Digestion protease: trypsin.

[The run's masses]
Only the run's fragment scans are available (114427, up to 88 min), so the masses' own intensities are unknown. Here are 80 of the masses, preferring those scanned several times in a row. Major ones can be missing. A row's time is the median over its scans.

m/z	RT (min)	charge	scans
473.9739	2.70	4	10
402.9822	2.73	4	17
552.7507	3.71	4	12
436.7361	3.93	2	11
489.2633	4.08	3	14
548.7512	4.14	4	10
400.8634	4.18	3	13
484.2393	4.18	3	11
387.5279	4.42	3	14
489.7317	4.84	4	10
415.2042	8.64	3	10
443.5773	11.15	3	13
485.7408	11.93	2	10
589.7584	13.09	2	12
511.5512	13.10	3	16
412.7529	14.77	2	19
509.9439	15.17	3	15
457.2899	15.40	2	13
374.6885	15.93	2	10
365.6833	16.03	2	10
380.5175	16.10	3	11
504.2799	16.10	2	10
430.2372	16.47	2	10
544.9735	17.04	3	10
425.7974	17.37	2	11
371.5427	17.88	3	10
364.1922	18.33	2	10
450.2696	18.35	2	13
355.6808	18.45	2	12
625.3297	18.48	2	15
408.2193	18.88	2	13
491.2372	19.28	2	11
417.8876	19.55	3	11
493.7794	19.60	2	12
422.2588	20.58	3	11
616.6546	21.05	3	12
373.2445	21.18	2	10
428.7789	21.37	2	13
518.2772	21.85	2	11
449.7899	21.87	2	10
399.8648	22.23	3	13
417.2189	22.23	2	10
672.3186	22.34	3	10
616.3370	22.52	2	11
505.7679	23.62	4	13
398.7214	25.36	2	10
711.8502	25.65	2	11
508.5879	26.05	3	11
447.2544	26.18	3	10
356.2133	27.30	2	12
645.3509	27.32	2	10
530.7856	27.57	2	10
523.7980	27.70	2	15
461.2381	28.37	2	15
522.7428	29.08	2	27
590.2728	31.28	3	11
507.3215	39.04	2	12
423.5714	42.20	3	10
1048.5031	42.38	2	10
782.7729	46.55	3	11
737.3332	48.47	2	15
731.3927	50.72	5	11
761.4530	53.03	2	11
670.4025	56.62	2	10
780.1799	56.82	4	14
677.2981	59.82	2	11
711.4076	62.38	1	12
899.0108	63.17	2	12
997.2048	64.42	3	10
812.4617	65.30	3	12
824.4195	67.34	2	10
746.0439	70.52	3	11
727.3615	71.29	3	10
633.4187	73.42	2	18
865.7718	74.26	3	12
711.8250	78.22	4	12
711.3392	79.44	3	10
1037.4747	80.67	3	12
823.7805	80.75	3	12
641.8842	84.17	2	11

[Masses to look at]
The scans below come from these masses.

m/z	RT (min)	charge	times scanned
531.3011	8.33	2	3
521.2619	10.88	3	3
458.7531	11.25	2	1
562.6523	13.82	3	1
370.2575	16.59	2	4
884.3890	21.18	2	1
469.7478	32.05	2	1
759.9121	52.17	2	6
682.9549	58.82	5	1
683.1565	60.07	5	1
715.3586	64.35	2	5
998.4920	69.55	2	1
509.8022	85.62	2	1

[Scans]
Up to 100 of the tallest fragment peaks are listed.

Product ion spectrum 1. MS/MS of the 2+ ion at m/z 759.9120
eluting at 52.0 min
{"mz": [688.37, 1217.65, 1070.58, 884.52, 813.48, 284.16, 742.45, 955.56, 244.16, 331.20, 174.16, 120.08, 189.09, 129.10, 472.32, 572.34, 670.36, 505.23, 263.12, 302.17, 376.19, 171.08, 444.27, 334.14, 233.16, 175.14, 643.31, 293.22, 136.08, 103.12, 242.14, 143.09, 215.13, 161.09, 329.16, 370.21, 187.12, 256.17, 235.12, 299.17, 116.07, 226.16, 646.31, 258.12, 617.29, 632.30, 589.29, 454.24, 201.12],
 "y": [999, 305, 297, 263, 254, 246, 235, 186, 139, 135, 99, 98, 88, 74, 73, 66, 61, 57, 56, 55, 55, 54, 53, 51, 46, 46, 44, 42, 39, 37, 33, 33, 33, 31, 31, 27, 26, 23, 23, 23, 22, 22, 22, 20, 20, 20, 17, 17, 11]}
Sequences that fit:
* STIFDAAAGIQLSPK - 0.99
Peak identities: 331.20 y3+; 572.34 y5+; 742.45 y7+; 813.48 y8+; 884.52 y9+; 955.56 y10+; 1070.58 y11+; 1217.65 y12+; 189.09 b2+; 302.17 b3+; 129.10 y1-H2O+; 226.16 y2-H2O+; 284.16 b3-H2O+; 617.29 b6-H2O+; 161.09 a2+; 201.12 internal LS; 299.17 internal GIQ; 334.14 internal FDA; 370.21 internal AGIQ; 376.19 internal IFD; 120.08 imm F

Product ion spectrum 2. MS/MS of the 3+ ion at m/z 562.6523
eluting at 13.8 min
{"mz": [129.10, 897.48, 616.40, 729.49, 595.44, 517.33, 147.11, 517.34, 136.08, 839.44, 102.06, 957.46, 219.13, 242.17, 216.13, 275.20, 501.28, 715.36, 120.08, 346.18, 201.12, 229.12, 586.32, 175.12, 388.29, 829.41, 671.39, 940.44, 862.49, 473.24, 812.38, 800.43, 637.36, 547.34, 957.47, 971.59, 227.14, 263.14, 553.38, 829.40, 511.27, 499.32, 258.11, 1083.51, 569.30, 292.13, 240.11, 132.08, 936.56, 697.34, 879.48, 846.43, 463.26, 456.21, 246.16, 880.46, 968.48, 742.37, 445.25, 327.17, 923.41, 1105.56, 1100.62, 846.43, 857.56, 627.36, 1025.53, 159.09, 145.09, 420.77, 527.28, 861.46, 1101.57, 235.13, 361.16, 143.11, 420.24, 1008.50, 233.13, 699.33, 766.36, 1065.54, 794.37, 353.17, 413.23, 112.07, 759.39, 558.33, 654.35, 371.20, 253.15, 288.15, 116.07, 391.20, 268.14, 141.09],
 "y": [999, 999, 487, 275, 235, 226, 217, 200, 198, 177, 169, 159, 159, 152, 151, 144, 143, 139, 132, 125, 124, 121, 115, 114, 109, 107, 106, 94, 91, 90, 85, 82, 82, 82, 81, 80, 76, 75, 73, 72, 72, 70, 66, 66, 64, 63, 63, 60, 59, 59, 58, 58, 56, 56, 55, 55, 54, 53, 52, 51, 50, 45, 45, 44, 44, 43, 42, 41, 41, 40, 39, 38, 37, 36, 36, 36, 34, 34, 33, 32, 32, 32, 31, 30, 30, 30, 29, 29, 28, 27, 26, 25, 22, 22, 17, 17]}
Sequences that fit:
* SKDQLEQQLVELKK - 0.90
Peak identities: 388.29 y3+; 517.33 y4+; 616.40 y5+; 729.49 y6+; 857.56 y7+; 829.41 b7+; 957.46 b8+; 499.32 y4-H2O+; 420.77 y7-NH3++; 812.38 b7-NH3+; 940.44 b8-NH3+; 102.06 imm E
Likely co-fragmented peptide: VTATDLDEPDTLHTR (3+), giving 175.12 y1+; 413.23 y3+; 627.36 y5+; 839.44 y7+; 968.48 y8+; 1083.51 y9+

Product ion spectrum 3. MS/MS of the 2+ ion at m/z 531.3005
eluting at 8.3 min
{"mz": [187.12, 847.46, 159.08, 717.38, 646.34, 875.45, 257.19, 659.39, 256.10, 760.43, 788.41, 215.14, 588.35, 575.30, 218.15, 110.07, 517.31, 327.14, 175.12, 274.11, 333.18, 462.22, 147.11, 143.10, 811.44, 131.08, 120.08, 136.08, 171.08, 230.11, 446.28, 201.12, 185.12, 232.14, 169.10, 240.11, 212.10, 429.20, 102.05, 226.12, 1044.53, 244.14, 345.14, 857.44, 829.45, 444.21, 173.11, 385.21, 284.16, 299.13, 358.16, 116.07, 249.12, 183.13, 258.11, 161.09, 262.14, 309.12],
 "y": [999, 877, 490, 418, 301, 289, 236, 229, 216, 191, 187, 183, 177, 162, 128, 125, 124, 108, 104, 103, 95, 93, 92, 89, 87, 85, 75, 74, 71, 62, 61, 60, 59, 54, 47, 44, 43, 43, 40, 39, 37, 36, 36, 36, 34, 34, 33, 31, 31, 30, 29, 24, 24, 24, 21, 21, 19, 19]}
Sequences that fit:
* TLSTAAAATVR - 0.99
Peak identities: 175.12 y1+; 446.28 y4+; 517.31 y5+; 588.35 y6+; 659.39 y7+; 760.43 y8+; 847.46 y9+; 215.14 b2+; 788.41 b9+; 829.45 y9-H2O+; 284.16 b3-H2O+; 385.21 b4-H2O+

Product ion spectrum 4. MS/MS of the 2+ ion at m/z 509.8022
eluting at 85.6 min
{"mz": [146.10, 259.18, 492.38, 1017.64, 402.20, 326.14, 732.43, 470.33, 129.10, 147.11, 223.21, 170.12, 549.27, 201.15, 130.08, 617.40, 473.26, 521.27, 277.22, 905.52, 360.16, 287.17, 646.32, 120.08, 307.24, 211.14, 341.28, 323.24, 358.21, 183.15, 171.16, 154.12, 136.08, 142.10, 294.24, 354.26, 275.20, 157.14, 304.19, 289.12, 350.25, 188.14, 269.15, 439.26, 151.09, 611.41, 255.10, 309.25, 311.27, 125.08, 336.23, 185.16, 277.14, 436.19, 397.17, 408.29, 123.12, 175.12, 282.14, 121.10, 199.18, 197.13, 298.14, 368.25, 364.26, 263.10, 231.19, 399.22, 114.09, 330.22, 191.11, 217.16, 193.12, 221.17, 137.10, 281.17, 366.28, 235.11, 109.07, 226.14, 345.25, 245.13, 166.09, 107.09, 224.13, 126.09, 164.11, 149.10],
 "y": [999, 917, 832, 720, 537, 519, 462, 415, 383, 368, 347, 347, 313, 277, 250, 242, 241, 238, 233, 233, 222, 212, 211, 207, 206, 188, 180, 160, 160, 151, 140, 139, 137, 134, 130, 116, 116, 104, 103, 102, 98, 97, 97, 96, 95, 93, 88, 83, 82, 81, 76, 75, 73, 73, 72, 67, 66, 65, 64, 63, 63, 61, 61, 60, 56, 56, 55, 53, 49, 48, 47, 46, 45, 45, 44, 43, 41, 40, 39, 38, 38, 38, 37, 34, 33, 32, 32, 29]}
Sequences that fit:
* [+26.0157]-IFDFPLIK - 0.50
* something else - 0.50
Peak identities: 147.11 y1+; 470.33 y4+; 617.40 y5+; 732.43 y6+; 287.17 b2+; 402.20 b3+; 549.27 b4+; 646.32 b5+; 129.10 y1-H2O+; 130.08 y1-NH3+; 358.21 y6-NH3++; 259.18 a2+; 521.27 a4+; 360.16 internal DFP; 120.08 imm F

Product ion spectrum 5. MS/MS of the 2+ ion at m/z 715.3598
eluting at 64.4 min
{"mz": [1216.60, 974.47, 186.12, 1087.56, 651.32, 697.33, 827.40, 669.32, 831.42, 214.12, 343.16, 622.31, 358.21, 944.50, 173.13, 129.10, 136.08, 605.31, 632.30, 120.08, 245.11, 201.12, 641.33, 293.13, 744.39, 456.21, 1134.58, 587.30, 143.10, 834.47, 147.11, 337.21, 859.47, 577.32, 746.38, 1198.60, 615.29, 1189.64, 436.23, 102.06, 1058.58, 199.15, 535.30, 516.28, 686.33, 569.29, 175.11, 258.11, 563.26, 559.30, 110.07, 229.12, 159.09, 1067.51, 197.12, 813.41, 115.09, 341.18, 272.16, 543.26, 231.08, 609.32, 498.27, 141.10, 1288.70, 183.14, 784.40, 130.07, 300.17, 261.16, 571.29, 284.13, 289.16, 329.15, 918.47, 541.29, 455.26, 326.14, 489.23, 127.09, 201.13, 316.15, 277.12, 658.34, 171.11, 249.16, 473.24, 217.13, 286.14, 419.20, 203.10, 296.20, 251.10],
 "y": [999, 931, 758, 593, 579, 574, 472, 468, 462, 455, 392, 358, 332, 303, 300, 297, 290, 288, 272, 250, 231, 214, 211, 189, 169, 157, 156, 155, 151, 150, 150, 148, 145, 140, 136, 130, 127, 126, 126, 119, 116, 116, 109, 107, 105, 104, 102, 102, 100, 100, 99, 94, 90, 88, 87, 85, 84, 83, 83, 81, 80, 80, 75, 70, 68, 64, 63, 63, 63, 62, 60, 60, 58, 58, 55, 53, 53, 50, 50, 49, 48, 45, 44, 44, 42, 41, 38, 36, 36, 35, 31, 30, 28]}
Sequences that fit:
* NVELFEYVFNR - 0.99
Peak identities: 289.16 y2+; 436.23 y3+; 535.30 y4+; 827.40 y6+; 974.47 y7+; 1087.56 y8+; 1216.60 y9+; 658.34 y10++; 214.12 b2+; 343.16 b3+; 419.20 y3-NH3+; 186.12 a2+; 102.06 imm E; 120.08 imm F; 136.08 imm Y

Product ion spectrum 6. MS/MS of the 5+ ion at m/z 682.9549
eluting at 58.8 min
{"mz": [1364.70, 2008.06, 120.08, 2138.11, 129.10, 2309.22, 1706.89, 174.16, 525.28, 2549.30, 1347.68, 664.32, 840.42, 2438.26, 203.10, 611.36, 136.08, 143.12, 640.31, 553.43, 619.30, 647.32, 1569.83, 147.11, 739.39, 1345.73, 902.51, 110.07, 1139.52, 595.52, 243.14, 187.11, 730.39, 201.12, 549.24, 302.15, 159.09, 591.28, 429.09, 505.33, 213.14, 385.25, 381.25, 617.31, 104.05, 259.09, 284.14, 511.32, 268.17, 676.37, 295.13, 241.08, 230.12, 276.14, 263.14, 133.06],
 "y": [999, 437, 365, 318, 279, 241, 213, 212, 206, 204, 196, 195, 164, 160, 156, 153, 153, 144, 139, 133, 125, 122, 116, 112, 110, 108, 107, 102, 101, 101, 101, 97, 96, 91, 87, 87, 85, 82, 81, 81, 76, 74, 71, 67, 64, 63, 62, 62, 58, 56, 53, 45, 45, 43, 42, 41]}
Sequences that fit:
* IINNAFGIEEGLMTTVHSITATQKTVDGPSHK isolated at M+1 - 0.90
Peak identities: 147.11 y1+; 525.28 y5+; 263.14 y5++; 640.31 y6+; 739.39 y7+; 840.42 y8+; 1569.83 y15+; 1706.89 y16+; 2008.06 y19+; 2309.22 y22+; 2438.26 y23+; 730.39 b7+; 129.10 y1-H2O+; 2549.30 y24-H2O+; 276.14 internal AFG; 104.05 imm M; 110.07 imm H; 120.08 imm F

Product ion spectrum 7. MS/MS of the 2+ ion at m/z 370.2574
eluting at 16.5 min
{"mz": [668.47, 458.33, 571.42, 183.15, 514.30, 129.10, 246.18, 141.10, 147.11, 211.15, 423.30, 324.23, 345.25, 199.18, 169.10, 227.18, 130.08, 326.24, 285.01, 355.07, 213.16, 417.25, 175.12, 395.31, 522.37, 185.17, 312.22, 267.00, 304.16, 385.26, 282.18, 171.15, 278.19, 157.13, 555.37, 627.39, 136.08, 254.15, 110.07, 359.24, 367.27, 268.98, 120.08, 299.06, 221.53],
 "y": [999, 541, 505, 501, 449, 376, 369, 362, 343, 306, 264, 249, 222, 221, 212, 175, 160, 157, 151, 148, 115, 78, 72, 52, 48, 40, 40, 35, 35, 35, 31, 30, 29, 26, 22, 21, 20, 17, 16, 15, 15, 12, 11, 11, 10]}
Sequences that fit:
* APIIVVK - 0.99
Peak identities: 147.11 y1+; 246.18 y2+; 345.25 y3+; 458.33 y4+; 571.42 y5+; 668.47 y6+; 169.10 b2+; 282.18 b3+; 129.10 y1-H2O+; 130.08 y1-NH3+; 141.10 a2+; 183.15 internal PI-CO; 185.17 internal IV-CO; 211.15 internal PI; 213.16 internal IV; 227.18 internal II; 324.23 internal PII; 326.24 internal IIV; 423.30 internal PIIV; 522.37 internal PIIVV

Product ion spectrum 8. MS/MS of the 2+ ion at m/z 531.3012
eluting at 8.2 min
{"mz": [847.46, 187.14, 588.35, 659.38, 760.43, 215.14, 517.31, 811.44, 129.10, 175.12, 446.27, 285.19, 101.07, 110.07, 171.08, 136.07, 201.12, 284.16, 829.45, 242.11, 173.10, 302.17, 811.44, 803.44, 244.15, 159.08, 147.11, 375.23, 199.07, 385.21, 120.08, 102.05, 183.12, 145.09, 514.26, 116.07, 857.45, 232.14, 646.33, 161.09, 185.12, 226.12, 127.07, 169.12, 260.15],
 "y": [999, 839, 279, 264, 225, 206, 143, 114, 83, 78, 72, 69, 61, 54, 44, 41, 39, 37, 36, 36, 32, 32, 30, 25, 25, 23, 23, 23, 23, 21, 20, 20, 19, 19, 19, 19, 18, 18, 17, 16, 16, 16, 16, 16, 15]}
The same precursor as scan 3 and at about the same time. The peaks in common include scan 3's b2+, y1+, y4+, y5+, y6+, y7+, y8+ and y9+.
Sequences that fit:
* TLSTAAAATVR - 0.99
Peak identities: 175.12 y1+; 375.23 y3+; 446.27 y4+; 517.31 y5+; 588.35 y6+; 659.38 y7+; 760.43 y8+; 847.46 y9+; 215.14 b2+; 302.17 b3+; 829.45 y9-H2O+; 284.16 b3-H2O+; 385.21 b4-H2O+; 187.14 a2+; 201.12 internal LS

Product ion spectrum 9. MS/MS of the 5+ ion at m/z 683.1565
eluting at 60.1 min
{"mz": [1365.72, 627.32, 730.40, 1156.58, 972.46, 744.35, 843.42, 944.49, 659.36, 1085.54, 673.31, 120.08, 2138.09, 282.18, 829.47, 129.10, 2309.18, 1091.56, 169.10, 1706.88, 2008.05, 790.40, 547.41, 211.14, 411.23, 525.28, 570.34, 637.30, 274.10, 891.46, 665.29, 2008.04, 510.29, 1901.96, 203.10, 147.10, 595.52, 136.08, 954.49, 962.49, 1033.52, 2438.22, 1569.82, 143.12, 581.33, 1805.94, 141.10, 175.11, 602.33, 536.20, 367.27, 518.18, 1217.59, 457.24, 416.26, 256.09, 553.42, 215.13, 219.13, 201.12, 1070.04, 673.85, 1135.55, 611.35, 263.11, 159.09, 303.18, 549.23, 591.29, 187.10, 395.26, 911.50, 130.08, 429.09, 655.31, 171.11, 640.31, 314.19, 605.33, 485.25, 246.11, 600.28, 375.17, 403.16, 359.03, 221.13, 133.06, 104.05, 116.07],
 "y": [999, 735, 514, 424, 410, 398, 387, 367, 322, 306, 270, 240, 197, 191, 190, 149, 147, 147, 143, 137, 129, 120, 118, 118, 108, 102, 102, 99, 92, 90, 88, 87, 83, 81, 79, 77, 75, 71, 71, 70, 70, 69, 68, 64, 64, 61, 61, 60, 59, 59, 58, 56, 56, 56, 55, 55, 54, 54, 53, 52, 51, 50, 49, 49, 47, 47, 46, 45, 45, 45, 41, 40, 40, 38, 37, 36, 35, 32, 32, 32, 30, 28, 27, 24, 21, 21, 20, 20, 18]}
Sequences that fit:
* IINNAFGIEEGLMTTVHSITATQKTVDGPSHK isolated at M+2 - 0.85
* something else - 0.15
Peak identities: 525.28 y5+; 640.31 y6+; 457.24 y13+++; 1569.82 y15+; 1706.88 y16+; 1805.94 y17+; 2008.05 y19+; 1070.04 y20++; 2309.18 y22+; 2438.22 y23+; 730.40 b7+; 962.49 b27+++; 129.10 y1-H2O+; 954.49 b9-H2O+; 104.05 imm M; 120.08 imm F

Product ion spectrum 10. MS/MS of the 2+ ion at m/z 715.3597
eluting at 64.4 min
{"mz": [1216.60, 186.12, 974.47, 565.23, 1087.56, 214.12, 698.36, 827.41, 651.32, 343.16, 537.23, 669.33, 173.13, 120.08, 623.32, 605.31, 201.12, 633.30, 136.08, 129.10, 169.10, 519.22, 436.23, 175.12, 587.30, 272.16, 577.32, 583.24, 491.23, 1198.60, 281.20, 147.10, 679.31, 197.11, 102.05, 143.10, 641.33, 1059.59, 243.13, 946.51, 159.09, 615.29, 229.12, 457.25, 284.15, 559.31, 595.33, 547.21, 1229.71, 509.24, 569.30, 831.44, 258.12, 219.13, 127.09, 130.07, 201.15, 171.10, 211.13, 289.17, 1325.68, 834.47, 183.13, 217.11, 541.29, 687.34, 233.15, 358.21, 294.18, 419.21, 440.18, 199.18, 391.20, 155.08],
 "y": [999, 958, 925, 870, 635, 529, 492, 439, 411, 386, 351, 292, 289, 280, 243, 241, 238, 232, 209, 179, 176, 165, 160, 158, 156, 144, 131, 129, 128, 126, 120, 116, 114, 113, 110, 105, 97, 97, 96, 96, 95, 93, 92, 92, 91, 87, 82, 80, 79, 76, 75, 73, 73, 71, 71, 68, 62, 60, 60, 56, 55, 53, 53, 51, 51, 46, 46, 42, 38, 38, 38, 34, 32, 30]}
Same precursor as scan 5 and at about the same time. Shared peaks include that scan's b2+, b3+, y3+, y6+, y7+, y8+ and y9+.
Sequences that fit:
* NVELFEYVFNR - 0.99
Peak identities: 436.23 y3+; 698.36 y5+; 827.41 y6+; 974.47 y7+; 1087.56 y8+; 1216.60 y9+; 214.12 b2+; 343.16 b3+; 419.21 y3-NH3+; 1198.60 y9-H2O+; 186.12 a2+; 440.18 internal FEY; 102.05 imm E; 120.08 imm F; 136.08 imm Y

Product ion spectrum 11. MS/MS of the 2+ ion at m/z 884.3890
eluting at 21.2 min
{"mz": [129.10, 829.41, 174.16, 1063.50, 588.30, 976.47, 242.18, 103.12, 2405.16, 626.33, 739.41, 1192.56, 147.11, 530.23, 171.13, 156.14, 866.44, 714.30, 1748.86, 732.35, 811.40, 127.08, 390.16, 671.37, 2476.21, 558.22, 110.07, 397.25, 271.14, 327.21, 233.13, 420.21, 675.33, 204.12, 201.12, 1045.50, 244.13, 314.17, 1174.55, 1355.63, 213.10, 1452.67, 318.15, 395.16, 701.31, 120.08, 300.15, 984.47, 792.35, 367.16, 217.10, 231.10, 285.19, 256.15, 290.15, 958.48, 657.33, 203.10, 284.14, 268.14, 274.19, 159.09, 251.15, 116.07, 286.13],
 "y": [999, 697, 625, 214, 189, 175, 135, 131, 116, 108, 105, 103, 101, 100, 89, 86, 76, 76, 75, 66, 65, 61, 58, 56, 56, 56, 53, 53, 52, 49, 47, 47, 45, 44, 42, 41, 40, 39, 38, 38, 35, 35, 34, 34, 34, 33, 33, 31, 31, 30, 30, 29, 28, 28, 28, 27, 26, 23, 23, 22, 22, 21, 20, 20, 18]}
Sequences that fit:
* EEGPYESFPGSPASEGK - 0.99
Peak identities: 147.11 y1+; 420.21 y4+; 588.30 y6+; 675.33 y7+; 732.35 y8+; 829.41 y9+; 976.47 y10+; 1063.50 y11+; 1192.56 y12+; 1355.63 y13+; 1452.67 y14+; 129.10 y1-H2O+; 657.33 y7-H2O+; 811.40 y9-H2O+; 958.48 y10-H2O+; 1045.50 y11-H2O+; 1174.55 y12-H2O+; 395.16 b4-H2O+; 558.22 b5-H2O+; 231.10 a2+; 318.15 internal GPY; 390.16 internal PYE; 120.08 imm F

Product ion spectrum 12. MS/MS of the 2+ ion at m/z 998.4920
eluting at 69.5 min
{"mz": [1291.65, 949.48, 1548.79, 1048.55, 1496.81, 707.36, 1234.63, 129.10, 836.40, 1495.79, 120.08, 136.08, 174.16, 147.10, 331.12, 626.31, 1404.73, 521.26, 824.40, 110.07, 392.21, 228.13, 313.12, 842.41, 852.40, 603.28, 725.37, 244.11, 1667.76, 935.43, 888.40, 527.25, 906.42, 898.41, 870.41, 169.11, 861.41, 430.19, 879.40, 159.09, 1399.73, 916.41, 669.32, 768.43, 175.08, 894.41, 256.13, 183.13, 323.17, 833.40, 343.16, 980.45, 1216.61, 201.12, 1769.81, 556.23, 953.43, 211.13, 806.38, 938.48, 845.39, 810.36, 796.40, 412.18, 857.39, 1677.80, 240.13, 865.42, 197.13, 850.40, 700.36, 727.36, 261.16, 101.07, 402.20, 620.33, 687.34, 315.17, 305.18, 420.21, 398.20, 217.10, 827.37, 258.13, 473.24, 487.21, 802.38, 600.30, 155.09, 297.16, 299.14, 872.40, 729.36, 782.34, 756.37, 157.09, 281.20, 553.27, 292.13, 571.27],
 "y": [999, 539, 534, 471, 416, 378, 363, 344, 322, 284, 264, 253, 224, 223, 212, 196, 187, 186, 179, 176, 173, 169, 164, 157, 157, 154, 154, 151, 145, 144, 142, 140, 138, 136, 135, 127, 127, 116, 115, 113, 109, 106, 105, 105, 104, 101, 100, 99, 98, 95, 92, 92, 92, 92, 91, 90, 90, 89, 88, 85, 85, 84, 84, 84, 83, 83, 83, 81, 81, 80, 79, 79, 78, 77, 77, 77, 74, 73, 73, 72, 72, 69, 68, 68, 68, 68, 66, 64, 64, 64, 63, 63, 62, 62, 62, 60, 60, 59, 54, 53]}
Sequences that fit:
* SSSSVGSLGWVLESVESGTK - 0.90
Peak identities: 305.18 y3+; 392.21 y4+; 521.26 y5+; 620.33 y6+; 707.36 y7+; 836.40 y8+; 949.48 y9+; 1048.55 y10+; 1234.63 y11+; 1291.65 y12+; 1404.73 y13+; 1548.79 y15+; 1216.61 y11-H2O+; 331.12 b4-H2O+; 430.19 b5-H2O+; 487.21 b6-H2O+; 315.17 internal GSLG

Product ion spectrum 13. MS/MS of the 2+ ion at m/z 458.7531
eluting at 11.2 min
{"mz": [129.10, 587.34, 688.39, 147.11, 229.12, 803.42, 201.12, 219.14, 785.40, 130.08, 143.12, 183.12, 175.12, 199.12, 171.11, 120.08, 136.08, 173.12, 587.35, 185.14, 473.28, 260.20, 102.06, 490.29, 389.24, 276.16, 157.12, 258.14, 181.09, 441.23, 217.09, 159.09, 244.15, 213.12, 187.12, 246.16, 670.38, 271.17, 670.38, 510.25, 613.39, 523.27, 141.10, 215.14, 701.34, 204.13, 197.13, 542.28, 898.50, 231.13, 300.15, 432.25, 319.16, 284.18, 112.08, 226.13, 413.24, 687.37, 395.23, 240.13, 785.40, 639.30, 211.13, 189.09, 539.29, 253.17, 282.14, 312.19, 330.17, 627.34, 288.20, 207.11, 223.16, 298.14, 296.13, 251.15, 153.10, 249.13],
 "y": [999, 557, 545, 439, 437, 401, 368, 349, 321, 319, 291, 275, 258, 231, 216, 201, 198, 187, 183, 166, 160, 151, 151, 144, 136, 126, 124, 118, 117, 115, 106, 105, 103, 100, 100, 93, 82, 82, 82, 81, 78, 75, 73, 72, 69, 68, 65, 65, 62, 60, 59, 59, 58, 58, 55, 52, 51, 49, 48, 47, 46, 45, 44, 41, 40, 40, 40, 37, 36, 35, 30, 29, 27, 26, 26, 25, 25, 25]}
Sequences that fit:
* LDTPTIEK - 0.99
Peak identities: 147.11 y1+; 276.16 y2+; 389.24 y3+; 490.29 y4+; 587.34 y5+; 688.39 y6+; 803.42 y7+; 229.12 b2+; 330.17 b3+; 258.14 y2-H2O+; 670.38 y6-H2O+; 785.40 y7-H2O+; 510.25 b5-H2O+; 201.12 a2+; 312.19 internal PTI

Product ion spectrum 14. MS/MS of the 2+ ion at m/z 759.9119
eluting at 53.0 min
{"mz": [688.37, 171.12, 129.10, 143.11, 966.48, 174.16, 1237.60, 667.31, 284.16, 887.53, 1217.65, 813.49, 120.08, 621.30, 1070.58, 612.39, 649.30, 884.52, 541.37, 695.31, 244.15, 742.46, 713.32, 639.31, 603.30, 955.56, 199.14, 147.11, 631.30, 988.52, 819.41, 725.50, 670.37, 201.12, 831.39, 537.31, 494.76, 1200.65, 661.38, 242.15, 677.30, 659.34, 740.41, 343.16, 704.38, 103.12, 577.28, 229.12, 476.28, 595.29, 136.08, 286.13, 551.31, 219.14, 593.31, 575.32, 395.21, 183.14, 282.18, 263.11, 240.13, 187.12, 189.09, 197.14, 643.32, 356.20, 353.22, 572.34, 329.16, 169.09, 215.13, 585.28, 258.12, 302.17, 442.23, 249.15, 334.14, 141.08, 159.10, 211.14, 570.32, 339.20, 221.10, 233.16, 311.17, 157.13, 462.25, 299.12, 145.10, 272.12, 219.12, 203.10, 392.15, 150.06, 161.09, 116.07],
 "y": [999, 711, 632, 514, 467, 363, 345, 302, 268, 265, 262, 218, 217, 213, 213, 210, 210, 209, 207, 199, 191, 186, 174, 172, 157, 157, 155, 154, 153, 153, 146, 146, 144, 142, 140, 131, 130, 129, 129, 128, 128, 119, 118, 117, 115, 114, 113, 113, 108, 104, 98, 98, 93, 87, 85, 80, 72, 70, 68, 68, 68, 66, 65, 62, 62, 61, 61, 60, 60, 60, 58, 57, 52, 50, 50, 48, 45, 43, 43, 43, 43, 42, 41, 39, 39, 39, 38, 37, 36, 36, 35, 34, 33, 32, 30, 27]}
The same precursor as scan 1. Recurring here: that scan's b3+, y5+, y7+, y8+, y9+, y10+, y11+ and y12+.
Sequences that fit:
* STIFDAAAGIQLSPK - 0.99
Peak identities: 147.11 y1+; 572.34 y5+; 742.46 y7+; 813.49 y8+; 884.52 y9+; 955.56 y10+; 1070.58 y11+; 1217.65 y12+; 189.09 b2+; 302.17 b3+; 129.10 y1-H2O+; 284.16 b3-H2O+; 161.09 a2+; 120.08 imm F

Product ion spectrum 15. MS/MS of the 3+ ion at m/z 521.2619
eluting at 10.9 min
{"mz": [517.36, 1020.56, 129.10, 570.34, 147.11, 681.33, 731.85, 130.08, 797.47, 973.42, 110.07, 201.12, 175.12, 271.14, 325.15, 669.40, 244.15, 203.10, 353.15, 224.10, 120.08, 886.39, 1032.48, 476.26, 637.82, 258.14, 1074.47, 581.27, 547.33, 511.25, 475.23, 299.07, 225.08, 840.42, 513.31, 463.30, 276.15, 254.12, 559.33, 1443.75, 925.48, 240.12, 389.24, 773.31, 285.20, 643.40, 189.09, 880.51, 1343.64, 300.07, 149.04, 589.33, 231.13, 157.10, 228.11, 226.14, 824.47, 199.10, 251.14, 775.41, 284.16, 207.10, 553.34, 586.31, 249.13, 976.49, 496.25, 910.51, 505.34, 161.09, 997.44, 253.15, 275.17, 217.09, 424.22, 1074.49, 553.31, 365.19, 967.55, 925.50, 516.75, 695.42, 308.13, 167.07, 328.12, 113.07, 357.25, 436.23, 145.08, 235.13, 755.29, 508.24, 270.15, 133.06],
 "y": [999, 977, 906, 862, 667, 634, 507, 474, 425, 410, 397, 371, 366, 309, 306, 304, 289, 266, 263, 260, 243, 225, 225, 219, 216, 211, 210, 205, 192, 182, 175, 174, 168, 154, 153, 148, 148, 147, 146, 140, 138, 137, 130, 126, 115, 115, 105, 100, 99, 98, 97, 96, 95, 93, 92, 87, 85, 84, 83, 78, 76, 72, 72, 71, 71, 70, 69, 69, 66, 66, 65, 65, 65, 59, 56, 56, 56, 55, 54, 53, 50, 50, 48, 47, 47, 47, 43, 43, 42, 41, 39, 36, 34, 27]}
Sequences that fit:
* VTSLEQERDDLEK - 0.99
Peak identities: 147.11 y1+; 276.15 y2+; 389.24 y3+; 775.41 y6+; 1032.48 y8+; 516.75 y8++; 581.27 y9++; 637.82 y10++; 681.33 y11++; 731.85 y12++; 201.12 b2+; 258.14 y2-H2O+; 508.24 y8-NH3++; 1343.64 y11-H2O+; 270.15 b3-H2O+; 925.48 b8-H2O+

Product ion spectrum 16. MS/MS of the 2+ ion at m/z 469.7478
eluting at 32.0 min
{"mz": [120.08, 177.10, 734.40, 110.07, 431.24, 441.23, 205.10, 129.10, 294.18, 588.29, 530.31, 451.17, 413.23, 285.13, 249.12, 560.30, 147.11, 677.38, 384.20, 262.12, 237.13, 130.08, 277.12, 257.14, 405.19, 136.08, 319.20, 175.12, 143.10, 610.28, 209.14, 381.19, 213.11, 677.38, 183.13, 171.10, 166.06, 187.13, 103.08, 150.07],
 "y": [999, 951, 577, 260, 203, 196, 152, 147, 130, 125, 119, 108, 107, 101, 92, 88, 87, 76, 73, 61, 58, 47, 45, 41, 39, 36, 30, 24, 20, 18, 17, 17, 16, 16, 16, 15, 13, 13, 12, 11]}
Sequences that fit:
* GFGFVHFK - 0.99
Peak identities: 147.11 y1+; 294.18 y2+; 431.24 y3+; 530.31 y4+; 677.38 y5+; 734.40 y6+; 205.10 b2+; 262.12 b3+; 129.10 y1-H2O+; 130.08 y1-NH3+; 413.23 y3-H2O+; 177.10 a2+; 209.14 internal VH-CO; 237.13 internal VH; 257.14 internal HF-CO; 285.13 internal HF; 384.20 internal FVH; 441.23 internal GFVH; 110.07 imm H; 120.08 imm F

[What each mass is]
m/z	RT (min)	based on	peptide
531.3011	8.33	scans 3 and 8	TLSTAAAATVR
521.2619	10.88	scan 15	VTSLEQERDDLEK
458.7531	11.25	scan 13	LDTPTIEK
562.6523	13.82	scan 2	SKDQLEQQLVELKK
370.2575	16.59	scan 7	APIIVVK
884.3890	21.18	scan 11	EEGPYESFPGSPASEGK
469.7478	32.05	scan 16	GFGFVHFK
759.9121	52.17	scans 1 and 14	STIFDAAAGIQLSPK
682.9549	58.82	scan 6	IINNAFGIEEGLMTTVHSITATQKTVDGPSHK isolated at M+1
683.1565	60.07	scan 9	IINNAFGIEEGLMTTVHSITATQKTVDGPSHK isolated at M+2
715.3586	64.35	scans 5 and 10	NVELFEYVFNR
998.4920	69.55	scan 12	SSSSVGSLGWVLESVESGTK
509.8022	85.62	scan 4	[+26.0157]-IFDFPLIK (uncertain)